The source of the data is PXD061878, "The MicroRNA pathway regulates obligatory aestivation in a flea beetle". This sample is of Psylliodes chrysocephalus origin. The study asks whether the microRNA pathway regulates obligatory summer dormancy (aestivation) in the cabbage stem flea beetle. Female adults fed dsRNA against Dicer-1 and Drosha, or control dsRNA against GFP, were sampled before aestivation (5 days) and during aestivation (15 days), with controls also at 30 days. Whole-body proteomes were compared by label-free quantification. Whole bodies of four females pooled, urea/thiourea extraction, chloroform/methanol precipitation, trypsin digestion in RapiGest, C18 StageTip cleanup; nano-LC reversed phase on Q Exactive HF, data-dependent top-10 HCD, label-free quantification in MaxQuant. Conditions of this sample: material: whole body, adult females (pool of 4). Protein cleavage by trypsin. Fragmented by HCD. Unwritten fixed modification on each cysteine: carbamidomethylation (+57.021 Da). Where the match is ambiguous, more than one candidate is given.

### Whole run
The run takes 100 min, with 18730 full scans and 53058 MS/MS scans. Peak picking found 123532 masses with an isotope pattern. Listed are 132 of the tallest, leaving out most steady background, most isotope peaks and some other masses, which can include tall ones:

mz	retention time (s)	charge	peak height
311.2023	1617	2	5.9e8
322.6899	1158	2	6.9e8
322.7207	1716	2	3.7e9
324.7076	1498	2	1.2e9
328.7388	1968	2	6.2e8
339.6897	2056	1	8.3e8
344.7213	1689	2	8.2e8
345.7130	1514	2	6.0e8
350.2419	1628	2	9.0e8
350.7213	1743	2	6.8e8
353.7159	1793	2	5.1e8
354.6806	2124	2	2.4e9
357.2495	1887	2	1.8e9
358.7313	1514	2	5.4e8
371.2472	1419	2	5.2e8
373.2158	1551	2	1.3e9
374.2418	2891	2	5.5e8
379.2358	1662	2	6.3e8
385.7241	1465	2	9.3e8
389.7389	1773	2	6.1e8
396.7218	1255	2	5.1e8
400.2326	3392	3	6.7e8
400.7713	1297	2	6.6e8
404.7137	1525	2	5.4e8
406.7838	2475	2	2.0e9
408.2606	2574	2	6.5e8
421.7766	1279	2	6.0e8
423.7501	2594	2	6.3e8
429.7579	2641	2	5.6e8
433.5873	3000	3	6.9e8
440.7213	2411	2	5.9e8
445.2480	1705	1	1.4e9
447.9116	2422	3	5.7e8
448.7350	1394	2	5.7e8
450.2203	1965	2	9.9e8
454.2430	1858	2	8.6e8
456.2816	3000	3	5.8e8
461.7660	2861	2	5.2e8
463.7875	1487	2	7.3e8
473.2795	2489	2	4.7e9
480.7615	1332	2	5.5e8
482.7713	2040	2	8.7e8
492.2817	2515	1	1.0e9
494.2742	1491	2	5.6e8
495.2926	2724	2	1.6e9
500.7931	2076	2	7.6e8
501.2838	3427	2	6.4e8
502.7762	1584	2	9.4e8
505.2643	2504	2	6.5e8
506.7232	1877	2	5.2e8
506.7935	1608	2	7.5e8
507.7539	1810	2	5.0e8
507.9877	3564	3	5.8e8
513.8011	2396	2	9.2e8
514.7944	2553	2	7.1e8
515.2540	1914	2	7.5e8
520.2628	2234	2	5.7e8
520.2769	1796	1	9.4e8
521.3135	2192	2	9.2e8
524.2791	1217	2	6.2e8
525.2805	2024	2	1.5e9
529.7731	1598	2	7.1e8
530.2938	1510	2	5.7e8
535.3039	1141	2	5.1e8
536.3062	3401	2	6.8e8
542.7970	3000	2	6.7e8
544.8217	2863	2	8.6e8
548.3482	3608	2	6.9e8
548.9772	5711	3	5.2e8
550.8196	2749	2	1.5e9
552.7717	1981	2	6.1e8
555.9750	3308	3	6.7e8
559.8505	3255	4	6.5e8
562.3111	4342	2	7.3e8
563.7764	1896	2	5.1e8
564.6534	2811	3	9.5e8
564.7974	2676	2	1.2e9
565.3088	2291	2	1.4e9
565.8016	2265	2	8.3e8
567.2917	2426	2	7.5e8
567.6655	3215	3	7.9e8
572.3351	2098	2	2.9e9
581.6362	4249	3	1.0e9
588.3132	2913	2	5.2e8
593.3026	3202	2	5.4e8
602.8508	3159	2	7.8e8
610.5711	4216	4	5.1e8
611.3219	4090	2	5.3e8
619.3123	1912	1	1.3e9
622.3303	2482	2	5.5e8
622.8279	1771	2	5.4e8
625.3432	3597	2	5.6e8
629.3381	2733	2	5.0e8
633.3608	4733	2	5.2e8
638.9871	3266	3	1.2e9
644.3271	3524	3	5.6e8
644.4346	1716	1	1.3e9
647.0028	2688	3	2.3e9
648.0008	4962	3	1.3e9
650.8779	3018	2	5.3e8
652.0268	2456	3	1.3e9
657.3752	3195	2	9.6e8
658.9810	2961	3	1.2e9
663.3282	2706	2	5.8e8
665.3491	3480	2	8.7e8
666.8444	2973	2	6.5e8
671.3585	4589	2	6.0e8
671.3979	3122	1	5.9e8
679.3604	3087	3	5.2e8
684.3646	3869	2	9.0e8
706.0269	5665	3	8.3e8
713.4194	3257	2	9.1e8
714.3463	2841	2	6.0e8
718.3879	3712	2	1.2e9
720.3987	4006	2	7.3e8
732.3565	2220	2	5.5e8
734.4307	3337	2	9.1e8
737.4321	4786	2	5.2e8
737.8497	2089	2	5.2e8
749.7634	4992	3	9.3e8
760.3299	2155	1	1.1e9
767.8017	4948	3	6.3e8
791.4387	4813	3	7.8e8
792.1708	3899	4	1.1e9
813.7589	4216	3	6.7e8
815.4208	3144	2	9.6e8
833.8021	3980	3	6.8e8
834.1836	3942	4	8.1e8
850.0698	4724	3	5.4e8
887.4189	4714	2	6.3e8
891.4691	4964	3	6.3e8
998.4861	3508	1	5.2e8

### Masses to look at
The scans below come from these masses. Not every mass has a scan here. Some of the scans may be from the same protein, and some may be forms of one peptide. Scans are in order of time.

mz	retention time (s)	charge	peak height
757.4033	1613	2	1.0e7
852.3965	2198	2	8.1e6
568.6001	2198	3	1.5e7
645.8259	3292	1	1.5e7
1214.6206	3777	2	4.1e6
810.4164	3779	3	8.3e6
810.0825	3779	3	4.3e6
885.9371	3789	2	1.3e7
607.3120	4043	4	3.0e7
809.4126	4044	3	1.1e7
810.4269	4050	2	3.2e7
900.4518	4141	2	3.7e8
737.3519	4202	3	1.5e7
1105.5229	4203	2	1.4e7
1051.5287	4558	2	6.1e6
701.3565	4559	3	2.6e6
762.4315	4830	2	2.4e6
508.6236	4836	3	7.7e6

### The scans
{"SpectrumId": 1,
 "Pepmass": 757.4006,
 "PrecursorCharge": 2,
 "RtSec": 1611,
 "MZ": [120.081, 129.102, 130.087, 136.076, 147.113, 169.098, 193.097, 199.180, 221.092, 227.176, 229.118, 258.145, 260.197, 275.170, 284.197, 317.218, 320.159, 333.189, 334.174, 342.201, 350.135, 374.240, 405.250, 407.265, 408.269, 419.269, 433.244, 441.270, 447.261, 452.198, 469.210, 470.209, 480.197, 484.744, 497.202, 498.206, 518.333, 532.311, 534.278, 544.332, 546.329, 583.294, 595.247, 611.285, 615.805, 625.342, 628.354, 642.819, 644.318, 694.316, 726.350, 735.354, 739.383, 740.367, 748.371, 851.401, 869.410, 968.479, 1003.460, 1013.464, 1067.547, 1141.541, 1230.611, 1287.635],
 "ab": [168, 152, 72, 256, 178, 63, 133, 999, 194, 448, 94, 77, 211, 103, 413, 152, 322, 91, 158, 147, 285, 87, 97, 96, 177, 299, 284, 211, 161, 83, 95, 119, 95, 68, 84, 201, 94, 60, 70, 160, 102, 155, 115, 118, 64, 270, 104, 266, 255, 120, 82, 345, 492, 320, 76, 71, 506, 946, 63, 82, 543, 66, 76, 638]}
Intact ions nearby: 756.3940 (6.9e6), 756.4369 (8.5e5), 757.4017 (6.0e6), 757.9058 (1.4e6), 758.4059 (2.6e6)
Fragment annotation: 199.180 is a2, 968.479 is y9, 1287.635 is y12, 1067.547 is y10, 869.410 is y8, 227.176 is b2, 284.197 is b3, 320.159 is int(GYV), 740.367 is y7, 419.269 is a4, 433.244 is int(IGYV), 625.342 is y6, 136.076 is immonium Y, 644.318 is y12^2, 221.092 is int(GY), 147.113 is y1, 447.261 is b4, 334.174 is int(IGY), 129.102 is y1-18, 193.097 is int(GY-28), 275.170 is y2, 546.329 is b5, 518.333 is a5, 229.118 is int(VE), 374.240 is y3, 258.145 is y2-17, 1230.611 is y11, 130.087 is y1-17, 851.401 is y8-18, 534.278 is y10^2, 484.744 is y9^2, 615.805 is y11^2
Best candidate: LIGYVVEDGGHVQK (90%)
Source protein: Acetyl-CoA carboxylase (PSYICH_LOCUS350, A0A9P0CJ11)

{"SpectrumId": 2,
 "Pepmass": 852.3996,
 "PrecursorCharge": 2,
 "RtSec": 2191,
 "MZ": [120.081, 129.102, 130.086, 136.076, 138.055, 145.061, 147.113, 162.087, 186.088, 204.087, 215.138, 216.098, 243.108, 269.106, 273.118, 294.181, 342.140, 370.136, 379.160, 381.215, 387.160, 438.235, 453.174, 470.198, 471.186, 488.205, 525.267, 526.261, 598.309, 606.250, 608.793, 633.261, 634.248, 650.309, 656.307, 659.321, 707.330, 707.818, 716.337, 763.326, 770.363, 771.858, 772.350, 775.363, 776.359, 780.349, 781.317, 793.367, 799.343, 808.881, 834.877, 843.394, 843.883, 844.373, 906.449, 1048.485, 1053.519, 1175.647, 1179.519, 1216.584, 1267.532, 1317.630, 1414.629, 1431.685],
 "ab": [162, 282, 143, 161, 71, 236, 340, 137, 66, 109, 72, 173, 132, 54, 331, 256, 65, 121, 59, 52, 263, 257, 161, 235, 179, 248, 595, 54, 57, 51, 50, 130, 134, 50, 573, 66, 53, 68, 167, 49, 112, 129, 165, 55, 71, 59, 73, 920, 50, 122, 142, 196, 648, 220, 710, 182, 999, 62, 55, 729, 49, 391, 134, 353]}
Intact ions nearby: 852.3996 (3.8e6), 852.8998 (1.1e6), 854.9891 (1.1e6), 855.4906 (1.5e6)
Fragment annotation: 1053.519 is y9, 793.367 is y7, 1216.584 is y10, 906.449 is y8, 843.883 is precursor-17^2, 525.267 is y5, 656.307 is y6, 1317.630 is y11, 1431.685 is y12, 147.113 is y1, 273.118 is b3, 129.102 is y1-18, 387.160 is b4, 438.235 is y4, 294.181 is y2, 488.205 is b5, 145.061 is b2, 470.198 is b5-18, 843.394 is precursor-18^2, 1048.485 is b9, 471.186 is b5-17, 216.098 is int(NT), 716.337 is y12^2, 120.081 is immonium F, 136.076 is immonium Y, 130.086 is y1-17, 634.248 is b6-17, 243.108 is int(QN), 633.261 is b6-18, 771.858 is y13-17^2, 808.881 is y14^2, 370.136 is b4-17, 781.317 is b7-17, 186.088 is int(GQ), 659.321 is y11^2, 379.160 is int(NTY), 1179.519 is b10, 269.106 is int(HM), 707.330 is y12-18^2, 381.215 is y3, 608.793 is y10^2, 650.309 is y11-18^2
Best candidate: SGQNTYFLHMSGSFK (99%)
Source protein: Acetyl-CoA carboxylase (PSYICH_LOCUS350, A0A9P0CJ11)

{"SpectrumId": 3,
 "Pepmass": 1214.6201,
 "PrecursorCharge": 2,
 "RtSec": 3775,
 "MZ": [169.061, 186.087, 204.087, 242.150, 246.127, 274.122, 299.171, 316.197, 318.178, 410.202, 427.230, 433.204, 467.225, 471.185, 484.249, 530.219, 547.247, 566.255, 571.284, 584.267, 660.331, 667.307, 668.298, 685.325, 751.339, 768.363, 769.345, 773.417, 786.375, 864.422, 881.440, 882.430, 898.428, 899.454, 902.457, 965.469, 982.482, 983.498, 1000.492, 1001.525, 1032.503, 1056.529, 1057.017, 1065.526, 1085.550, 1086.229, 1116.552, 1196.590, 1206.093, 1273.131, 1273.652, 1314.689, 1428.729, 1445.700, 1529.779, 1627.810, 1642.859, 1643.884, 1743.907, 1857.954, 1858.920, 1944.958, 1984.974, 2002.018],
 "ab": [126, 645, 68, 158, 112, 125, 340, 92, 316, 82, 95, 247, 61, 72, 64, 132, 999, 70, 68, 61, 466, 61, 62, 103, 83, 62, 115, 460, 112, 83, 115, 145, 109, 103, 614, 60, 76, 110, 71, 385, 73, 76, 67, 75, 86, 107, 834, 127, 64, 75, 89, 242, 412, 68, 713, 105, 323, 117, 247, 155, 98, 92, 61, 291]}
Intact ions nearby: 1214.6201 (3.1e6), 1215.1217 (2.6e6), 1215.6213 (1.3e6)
Fragment annotation: 547.247 is y5, 1116.552 is y10, 1529.779 is y14, 186.087 is b2, 902.457 is y8, 660.331 is y6, 773.417 is y7, 1428.729 is y13, 1001.525 is y9, 299.171 is b3, 1642.859 is y15, 318.178 is y3, 2002.018 is y19, 1743.907 is y16, 433.204 is y4, 1314.689 is y12, 242.150 is int(QI), 1857.954 is y17, 882.430 is b9-17, 530.219 is y5-17, 1196.590 is b12-17, 169.061 is b2-17, 881.440 is b9-18, 769.345 is b8-17, 786.375 is b8, 685.325 is b7, 899.454 is b9, 427.230 is b4, 410.202 is b4-17, 1056.529 is y20-18^2, 1065.526 is y20^2, 571.284 is b6, 1057.017 is y20-17^2, 484.249 is b5, 1206.093 is precursor-17^2, 668.298 is b7-17, 768.363 is b8-18, 667.307 is b7-18, 1984.974 is y19-17, 467.225 is b5-17
Best candidate: GQIQGSNTLTNVVDVELINDGNK (99%)
Source protein: Acetyl-CoA carboxylase (PSYICH_LOCUS350, A0A9P0CJ11)

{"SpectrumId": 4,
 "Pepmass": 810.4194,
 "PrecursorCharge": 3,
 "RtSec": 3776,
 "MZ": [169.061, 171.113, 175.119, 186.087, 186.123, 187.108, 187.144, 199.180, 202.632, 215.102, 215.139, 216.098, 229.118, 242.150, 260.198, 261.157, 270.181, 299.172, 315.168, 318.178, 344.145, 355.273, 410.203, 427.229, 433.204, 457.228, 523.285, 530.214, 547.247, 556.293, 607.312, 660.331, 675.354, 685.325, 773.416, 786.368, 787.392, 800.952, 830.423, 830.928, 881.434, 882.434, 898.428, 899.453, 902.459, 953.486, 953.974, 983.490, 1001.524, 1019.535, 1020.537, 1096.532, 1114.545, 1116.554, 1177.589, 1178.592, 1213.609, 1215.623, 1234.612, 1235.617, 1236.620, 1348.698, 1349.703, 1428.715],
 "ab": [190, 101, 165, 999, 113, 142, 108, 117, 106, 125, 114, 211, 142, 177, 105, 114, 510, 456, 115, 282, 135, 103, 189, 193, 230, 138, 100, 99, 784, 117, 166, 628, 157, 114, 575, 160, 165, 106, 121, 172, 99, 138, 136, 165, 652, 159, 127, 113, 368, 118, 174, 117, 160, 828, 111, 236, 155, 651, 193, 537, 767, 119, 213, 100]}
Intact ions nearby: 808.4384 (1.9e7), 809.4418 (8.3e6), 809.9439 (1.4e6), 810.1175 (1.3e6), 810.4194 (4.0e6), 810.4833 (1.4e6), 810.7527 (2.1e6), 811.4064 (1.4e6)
Fragment annotation: 186.087 is b2, 1116.554 is y10, 547.247 is y5, 902.459 is y8, 1215.623 is y11, 660.331 is y6, 773.416 is y7, 299.172 is b3, 1001.524 is y9, 318.178 is y3, 433.204 is y4, 216.098 is int(NT), 427.229 is b4, 169.061 is b2-17, 410.203 is b4-17, 242.150 is int(QI), 899.453 is b9, 786.368 is b8, 1114.545 is b11, 1213.609 is b12, 187.108 is int(VD-28), 229.118 is int(VE), 457.228 is int(DVEL), 882.434 is b9-17, 344.145 is int(DVE), 215.102 is int(VD), 1096.532 is b11-18, 315.168 is int(TNV), 685.325 is b7, 215.139 is int(TL), 261.157 is y2, 983.490 is b10-17, 1177.589 is y22-17^2, 187.144 is int(TL-28), 530.214 is y5-17
Best candidate: GQIQGSNTLTNVVDVELINDGNK as its M+1 isotope (99%)
Source protein: Acetyl-CoA carboxylase (PSYICH_LOCUS350, A0A9P0CJ11)

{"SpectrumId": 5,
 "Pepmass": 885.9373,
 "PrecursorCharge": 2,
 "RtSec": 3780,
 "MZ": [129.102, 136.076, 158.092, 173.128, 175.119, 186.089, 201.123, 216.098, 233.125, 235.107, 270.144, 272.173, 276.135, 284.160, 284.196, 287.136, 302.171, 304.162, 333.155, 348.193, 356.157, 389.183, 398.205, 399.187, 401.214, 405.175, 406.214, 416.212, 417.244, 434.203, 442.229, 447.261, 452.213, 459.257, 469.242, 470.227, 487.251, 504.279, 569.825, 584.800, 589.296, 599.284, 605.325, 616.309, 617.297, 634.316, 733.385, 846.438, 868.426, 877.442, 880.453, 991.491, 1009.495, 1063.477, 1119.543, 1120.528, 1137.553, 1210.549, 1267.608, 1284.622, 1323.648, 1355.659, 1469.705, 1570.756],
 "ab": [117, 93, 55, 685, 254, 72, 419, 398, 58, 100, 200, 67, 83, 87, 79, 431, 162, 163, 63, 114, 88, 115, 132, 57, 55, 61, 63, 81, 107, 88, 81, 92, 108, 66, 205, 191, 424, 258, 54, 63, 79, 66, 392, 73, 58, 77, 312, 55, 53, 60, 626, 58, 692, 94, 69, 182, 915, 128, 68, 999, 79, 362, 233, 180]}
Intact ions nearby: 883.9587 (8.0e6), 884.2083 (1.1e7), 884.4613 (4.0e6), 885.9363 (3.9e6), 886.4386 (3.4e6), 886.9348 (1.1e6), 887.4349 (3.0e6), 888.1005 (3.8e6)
Fragment annotation: 1284.622 is y10, 1137.553 is y9, 1009.495 is y8, 173.128 is a2, 880.453 is y7, 287.136 is y2-17, 487.251 is b5, 201.123 is b2, 216.098 is int(TN), 605.325 is y5, 1355.659 is y11, 733.385 is y6, 504.279 is y4, 175.119 is y1, 1469.705 is y12, 469.242 is b5-18, 470.227 is b5-17, 1120.528 is y9-17, 1570.756 is y13, 304.162 is y2, 302.171 is b3, 398.205 is b4-18, 417.244 is y3, 434.203 is int(TNAF), 284.160 is b3-18, 276.135 is int(FQ), 416.212 is b4, 634.316 is b6, 616.309 is b6-18, 186.089 is int(NA), 1119.543 is y9-18, 459.257 is a5, 333.155 is int(NAF), 405.175 is int(FQE), 617.297 is b6-17, 991.491 is y8-18, 399.187 is b4-17, 158.092 is y1-17
Best candidate: SITNAFQEFQTSLER (99%)
Source protein: Acetyl-CoA carboxylase (PSYICH_LOCUS350, A0A9P0CJ11)

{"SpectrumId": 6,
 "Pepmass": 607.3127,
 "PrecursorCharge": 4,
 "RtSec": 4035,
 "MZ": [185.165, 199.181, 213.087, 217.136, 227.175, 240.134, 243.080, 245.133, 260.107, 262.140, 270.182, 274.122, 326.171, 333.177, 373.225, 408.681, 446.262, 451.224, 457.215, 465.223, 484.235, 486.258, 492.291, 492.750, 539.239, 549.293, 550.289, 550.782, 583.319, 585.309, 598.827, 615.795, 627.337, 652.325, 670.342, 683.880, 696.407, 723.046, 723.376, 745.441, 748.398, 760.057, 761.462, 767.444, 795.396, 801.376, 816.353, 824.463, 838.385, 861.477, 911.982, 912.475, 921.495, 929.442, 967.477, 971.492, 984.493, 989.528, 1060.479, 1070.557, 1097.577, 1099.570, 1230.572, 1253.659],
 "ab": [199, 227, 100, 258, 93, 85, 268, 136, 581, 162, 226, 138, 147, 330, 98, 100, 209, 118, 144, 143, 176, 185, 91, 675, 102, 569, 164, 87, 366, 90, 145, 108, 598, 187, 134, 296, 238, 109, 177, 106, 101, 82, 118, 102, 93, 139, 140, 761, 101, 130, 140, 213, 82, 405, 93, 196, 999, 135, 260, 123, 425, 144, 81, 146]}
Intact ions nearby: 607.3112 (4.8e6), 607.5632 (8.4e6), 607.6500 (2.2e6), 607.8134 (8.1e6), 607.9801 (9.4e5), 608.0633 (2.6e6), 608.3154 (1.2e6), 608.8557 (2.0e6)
Fragment annotation: 984.493 is y9, 824.463 is y8, 492.750 is y9^2, 627.337 is y12^2, 260.107 is b2, 549.293 is y10^2, 1097.577 is y10, 929.442 is b8, 583.319 is y5, 333.177 is y3, 683.880 is y13^2, 243.080 is b2-17, 1060.479 is b9, 217.136 is int(IM-28), 696.407 is y6, 270.182 is int(LGV), 446.262 is y4, 723.376 is y20^3+i, 484.235 is y9-17^2, 262.140 is y2, 326.171 is int(PDI), 1253.659 is y12, 598.827 is y11^2, 457.215 is int(PDIM), 465.223 is b8^2, 816.353 is b7, 911.982 is y17^2, 274.122 is int(IC), 245.133 is int(IM), 723.046 is y20^3, 615.795 is b11^2, 767.444 is y7, 408.681 is b7^2, 213.087 is int(PD)
Best candidate: MQSEKPDIMLGVICGALHIADK (99%)
Source protein: Acetyl-CoA carboxylase (PSYICH_LOCUS350, A0A9P0CJ11)

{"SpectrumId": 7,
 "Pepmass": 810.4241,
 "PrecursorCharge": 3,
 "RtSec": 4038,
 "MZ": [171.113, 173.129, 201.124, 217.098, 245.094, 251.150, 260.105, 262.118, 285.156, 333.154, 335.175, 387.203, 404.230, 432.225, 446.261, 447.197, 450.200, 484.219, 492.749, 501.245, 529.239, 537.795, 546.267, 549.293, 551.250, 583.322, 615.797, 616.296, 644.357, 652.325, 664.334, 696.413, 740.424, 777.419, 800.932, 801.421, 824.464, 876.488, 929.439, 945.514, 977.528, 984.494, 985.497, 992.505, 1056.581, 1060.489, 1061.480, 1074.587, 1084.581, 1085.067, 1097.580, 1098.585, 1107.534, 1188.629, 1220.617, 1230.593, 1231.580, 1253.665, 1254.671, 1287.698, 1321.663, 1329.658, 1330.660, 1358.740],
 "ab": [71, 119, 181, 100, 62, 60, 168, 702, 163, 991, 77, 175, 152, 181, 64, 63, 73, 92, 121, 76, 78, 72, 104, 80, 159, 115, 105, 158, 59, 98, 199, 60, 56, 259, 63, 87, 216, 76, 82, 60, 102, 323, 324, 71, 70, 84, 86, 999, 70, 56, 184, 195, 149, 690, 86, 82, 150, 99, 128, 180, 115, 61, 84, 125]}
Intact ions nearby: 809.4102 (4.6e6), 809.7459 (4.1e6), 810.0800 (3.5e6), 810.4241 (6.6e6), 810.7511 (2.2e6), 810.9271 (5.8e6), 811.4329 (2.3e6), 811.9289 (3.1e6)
Fragment annotation: 985.497 is y9+i, 984.494 is y9, 824.464 is y8, 1098.585 is y10+i, 1097.580 is y10, 260.105 is b2, 616.296 is b11^2+i, 1254.671 is y12+i, 492.749 is y9^2, 583.322 is y5, 615.797 is b11^2, 1253.665 is y12, 1060.489 is b9, 1330.660 is b12+i, 1230.593 is b11, 929.439 is b8, 549.293 is y10^2, 446.261 is y4, 1329.658 is b12, 696.413 is y6
Best candidate: MQSEKPDIMLGVICGALHIADK as its M+3 isotope (90%)
Source protein: Acetyl-CoA carboxylase (PSYICH_LOCUS350, A0A9P0CJ11)

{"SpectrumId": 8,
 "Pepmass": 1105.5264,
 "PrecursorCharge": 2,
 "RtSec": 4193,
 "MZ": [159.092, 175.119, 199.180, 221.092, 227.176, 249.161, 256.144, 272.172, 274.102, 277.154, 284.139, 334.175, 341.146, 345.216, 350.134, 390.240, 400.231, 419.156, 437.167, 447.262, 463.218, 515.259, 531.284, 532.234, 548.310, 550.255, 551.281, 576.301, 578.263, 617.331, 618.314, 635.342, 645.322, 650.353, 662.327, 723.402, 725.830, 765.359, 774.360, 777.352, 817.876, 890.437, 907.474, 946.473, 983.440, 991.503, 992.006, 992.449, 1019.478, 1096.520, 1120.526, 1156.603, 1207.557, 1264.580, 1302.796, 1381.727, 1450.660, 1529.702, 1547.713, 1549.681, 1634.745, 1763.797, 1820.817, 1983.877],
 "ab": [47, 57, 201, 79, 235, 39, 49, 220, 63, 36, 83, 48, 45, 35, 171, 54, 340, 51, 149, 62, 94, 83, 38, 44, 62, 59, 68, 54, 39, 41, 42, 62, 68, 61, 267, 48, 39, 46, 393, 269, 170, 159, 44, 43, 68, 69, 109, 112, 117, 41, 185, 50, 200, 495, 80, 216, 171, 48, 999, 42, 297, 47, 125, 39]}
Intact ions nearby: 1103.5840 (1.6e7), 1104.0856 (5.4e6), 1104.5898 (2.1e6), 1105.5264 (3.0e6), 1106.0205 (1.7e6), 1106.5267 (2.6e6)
Fragment annotation: 1547.713 is y13, 1264.580 is y11, 774.360 is y13^2, 400.231 is y3, 1634.745 is y14, 777.352 is y6, 662.327 is y5, 227.176 is b2, 272.172 is y2, 199.180 is a2, 1207.557 is y10, 1120.526 is y9, 1450.660 is y12, 350.134 is int(YGE), 817.876 is y14^2, 890.437 is y7, 437.167 is int(YGES), 1820.817 is y16, 1019.478 is y8, 463.218 is int(LYGE), 284.139 is int(PW), 515.259 is y4, 221.092 is int(YG), 983.440 is y17-18^2, 645.322 is b6-18, 274.102 is int(GES), 548.310 is a5, 447.262 is b4, 175.119 is y1, 576.301 is b5, 390.240 is b3, 256.144 is int(PW-28), 1529.702 is y13-18, 334.175 is int(LYG), 159.092 is immonium W, 1763.797 is y15, 765.359 is y13-18^2, 341.146 is int(DQP), 946.473 is b8, 1096.520 is precursor-18^2, 249.161 is int(LY-28), 1983.877 is y17, 725.830 is y12^2, 277.154 is int(LY)
Best candidate: LLYGESPWGSTEIDFDQPR (99%)
Source protein: Acetyl-CoA carboxylase (PSYICH_LOCUS350, A0A9P0CJ11)

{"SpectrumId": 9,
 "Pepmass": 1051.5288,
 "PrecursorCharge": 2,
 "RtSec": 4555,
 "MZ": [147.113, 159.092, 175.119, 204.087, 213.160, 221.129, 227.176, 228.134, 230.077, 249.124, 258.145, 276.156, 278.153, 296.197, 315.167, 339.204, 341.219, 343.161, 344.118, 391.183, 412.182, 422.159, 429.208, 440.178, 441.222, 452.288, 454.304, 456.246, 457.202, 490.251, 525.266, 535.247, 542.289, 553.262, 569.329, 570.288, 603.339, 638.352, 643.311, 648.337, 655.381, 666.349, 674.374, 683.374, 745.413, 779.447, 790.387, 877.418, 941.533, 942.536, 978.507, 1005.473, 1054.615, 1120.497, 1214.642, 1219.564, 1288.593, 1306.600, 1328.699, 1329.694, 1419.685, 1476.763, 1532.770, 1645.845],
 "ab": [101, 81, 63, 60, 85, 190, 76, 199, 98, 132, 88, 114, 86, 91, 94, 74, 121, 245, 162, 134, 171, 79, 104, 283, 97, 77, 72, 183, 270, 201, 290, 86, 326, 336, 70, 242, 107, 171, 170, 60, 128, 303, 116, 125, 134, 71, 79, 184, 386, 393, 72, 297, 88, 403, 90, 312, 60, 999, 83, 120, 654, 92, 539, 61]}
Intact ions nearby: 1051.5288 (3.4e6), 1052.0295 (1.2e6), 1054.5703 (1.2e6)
Fragment annotation: 1306.600 is y12, 1419.685 is y13, 1532.770 is y14, 1120.497 is y10, 553.262 is b6-17, 1219.564 is y11, 666.349 is b7-17, 1005.473 is y9, 440.178 is b5-17, 457.202 is b5, 343.161 is b3, 570.288 is b6, 228.134 is b2, 221.129 is int(FT-28), 877.418 is y7, 643.311 is y5, 344.118 is int(NDGG), 249.124 is int(FT), 655.381 is a7, 683.374 is b7, 341.219 is int(GGIL), 429.208 is a5, 147.113 is y1, 230.077 is int(ND), 441.222 is y3, 315.167 is a3, 278.153 is y2, 790.387 is y6, 227.176 is int(IL), 1645.845 is y15, 1288.593 is y12-18
Best candidate: LNDGGILLSVDGASFTTYMK (99%)
Source protein: Acetyl-CoA carboxylase (PSYICH_LOCUS350, A0A9P0CJ11)

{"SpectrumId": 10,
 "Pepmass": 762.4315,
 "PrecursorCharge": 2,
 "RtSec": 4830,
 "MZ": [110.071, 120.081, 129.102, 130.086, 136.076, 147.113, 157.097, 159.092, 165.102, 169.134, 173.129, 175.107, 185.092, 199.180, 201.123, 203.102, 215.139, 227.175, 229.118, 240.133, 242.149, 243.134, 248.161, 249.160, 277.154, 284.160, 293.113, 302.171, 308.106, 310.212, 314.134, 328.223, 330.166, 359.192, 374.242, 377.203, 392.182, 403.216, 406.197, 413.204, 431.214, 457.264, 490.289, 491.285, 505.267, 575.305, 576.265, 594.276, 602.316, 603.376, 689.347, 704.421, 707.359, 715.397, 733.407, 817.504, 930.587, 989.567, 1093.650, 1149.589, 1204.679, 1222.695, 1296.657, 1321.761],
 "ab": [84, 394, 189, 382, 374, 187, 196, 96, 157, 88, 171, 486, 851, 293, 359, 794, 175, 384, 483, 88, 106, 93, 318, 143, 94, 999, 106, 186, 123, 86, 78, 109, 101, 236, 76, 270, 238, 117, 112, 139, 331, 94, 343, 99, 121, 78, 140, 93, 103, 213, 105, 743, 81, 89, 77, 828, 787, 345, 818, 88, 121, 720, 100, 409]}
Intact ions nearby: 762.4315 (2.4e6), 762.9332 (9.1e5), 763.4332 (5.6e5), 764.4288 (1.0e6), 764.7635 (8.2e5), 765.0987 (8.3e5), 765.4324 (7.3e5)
Fragment annotation: 284.160 is b3-18, 185.092 is b2-18, 817.504 is y7, 1093.650 is y9, 203.102 is b2, 930.587 is y8, 704.421 is y6, 1222.695 is y10, 175.107 is a2, 229.118 is int(VE), 1321.761 is y11, 227.175 is int(LI), 130.086 is y1-17, 136.076 is immonium Y, 201.123 is int(TV), 490.289 is y4, 431.214 is b4, 248.161 is y2, 199.180 is int(LI-28), 377.203 is y3, 392.182 is int(VEY), 359.192 is y3-18, 603.376 is y5, 129.102 is y1-18, 147.113 is y1, 302.171 is b3, 215.139 is int(IT), 173.129 is int(TV-28), 249.160 is int(YL-28), 576.265 is b5-18, 413.204 is b4-18, 505.267 is int(VEYL), 1204.679 is y10-18, 403.216 is a4, 406.197 is int(EYL), 328.223 is int(LIT), 293.113 is int(EY), 689.347 is b6-18, 330.166 is int(TVE), 491.285 is int(YLIT), 457.264 is int(TLLE), 277.154 is int(YL), 243.134 is int(LE), 594.276 is b5, 310.212 is int(LIT-18), 707.359 is b6
Best candidate: TTVEYLITLLETK (99%)
Source protein: Acetyl-CoA carboxylase (PSYICH_LOCUS350, A0A9P0CJ11)

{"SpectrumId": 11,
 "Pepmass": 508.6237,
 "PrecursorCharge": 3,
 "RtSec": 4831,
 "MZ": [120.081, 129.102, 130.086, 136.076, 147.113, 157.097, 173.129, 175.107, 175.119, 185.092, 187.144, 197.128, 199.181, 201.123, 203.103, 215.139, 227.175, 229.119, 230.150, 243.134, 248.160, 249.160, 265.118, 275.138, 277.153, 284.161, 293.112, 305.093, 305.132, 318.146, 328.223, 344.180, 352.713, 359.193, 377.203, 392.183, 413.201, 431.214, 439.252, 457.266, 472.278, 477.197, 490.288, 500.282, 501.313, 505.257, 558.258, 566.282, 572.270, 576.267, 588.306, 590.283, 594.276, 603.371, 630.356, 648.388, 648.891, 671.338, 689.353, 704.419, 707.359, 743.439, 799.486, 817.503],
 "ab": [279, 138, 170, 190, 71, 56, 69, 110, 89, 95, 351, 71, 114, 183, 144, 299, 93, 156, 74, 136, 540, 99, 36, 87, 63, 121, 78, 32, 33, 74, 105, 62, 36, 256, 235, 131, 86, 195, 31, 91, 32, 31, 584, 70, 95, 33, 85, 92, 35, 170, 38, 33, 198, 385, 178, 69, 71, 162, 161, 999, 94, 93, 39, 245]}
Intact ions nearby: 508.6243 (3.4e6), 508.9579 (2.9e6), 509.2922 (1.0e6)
The same neutral mass as scan 10, at another charge and at about the same time. The peaks in common include scan 10's b6, y1, y2, y3, y4, y5, y6 and y7.
Fragment annotation: 704.419 is y6, 490.288 is y4, 248.160 is y2, 603.371 is y5, 187.144 is int(IT-28), 215.139 is int(IT), 359.193 is y3-18, 817.503 is y7, 377.203 is y3, 594.276 is b5, 431.214 is b4, 136.076 is immonium Y, 201.123 is int(TV), 576.267 is b5-18, 130.086 is y1-17, 689.353 is b6-18, 229.119 is int(VE), 203.103 is b2, 129.102 is y1-18, 243.134 is int(LE), 392.183 is int(VEY), 284.161 is b3-18, 199.181 is int(LI-28), 175.107 is a2, 328.223 is int(LIT), 249.160 is int(YL-28), 185.092 is b2-18, 707.359 is b6, 227.175 is int(LI), 566.282 is a5, 457.266 is int(TLLE), 413.201 is b4-18, 293.112 is int(EY), 230.150 is y2-18, 147.113 is y1, 197.128 is int(IT-18), 173.129 is int(TV-28), 277.153 is int(YL), 344.180 is int(LET), 799.486 is y7-18, 352.713 is y6^2, 265.118 is int(EY-28), 472.278 is y4-18
Best candidate: TTVEYLITLLETK (99%)
Source protein: Acetyl-CoA carboxylase (PSYICH_LOCUS350, A0A9P0CJ11)

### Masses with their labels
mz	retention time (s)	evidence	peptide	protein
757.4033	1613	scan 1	LIGYVVEDGGHVQK	Acetyl-CoA carboxylase (A0A9P0CJ11)
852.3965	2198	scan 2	SGQNTYFLHMSGSFK	Acetyl-CoA carboxylase (A0A9P0CJ11)
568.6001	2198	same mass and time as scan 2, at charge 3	SGQNTYFLHMSGSFK	Acetyl-CoA carboxylase (A0A9P0CJ11)
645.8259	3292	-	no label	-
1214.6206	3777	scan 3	GQIQGSNTLTNVVDVELINDGNK	Acetyl-CoA carboxylase (A0A9P0CJ11)
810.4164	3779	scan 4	GQIQGSNTLTNVVDVELINDGNK as its M+1 isotope	Acetyl-CoA carboxylase (A0A9P0CJ11)
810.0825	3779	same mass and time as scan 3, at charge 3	GQIQGSNTLTNVVDVELINDGNK	Acetyl-CoA carboxylase (A0A9P0CJ11)
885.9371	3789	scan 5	SITNAFQEFQTSLER	Acetyl-CoA carboxylase (A0A9P0CJ11)
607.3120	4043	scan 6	MQSEKPDIMLGVICGALHIADK	Acetyl-CoA carboxylase (A0A9P0CJ11)
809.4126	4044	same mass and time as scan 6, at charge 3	MQSEKPDIMLGVICGALHIADK	Acetyl-CoA carboxylase (A0A9P0CJ11)
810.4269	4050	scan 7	MQSEKPDIMLGVICGALHIADK as its M+3 isotope	Acetyl-CoA carboxylase (A0A9P0CJ11)
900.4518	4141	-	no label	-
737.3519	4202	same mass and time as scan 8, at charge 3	LLYGESPWGSTEIDFDQPR	Acetyl-CoA carboxylase (A0A9P0CJ11)
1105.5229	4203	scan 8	LLYGESPWGSTEIDFDQPR	Acetyl-CoA carboxylase (A0A9P0CJ11)
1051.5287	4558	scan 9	LNDGGILLSVDGASFTTYMK	Acetyl-CoA carboxylase (A0A9P0CJ11)
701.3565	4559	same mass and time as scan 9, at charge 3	LNDGGILLSVDGASFTTYMK	Acetyl-CoA carboxylase (A0A9P0CJ11)
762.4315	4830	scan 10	TTVEYLITLLETK	Acetyl-CoA carboxylase (A0A9P0CJ11)
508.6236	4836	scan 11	TTVEYLITLLETK	Acetyl-CoA carboxylase (A0A9P0CJ11)

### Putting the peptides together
- Scans 1, 2, 3, 4, 5, 6, 7, 8, 9, 10 and 11: 8 peptides of Acetyl-CoA carboxylase (PSYICH_LOCUS350, A0A9P0CJ11). These scans cover residues 550-568, 661-673, 693-752, 760-774, 781-800 and 834-847 of its 2444 residues.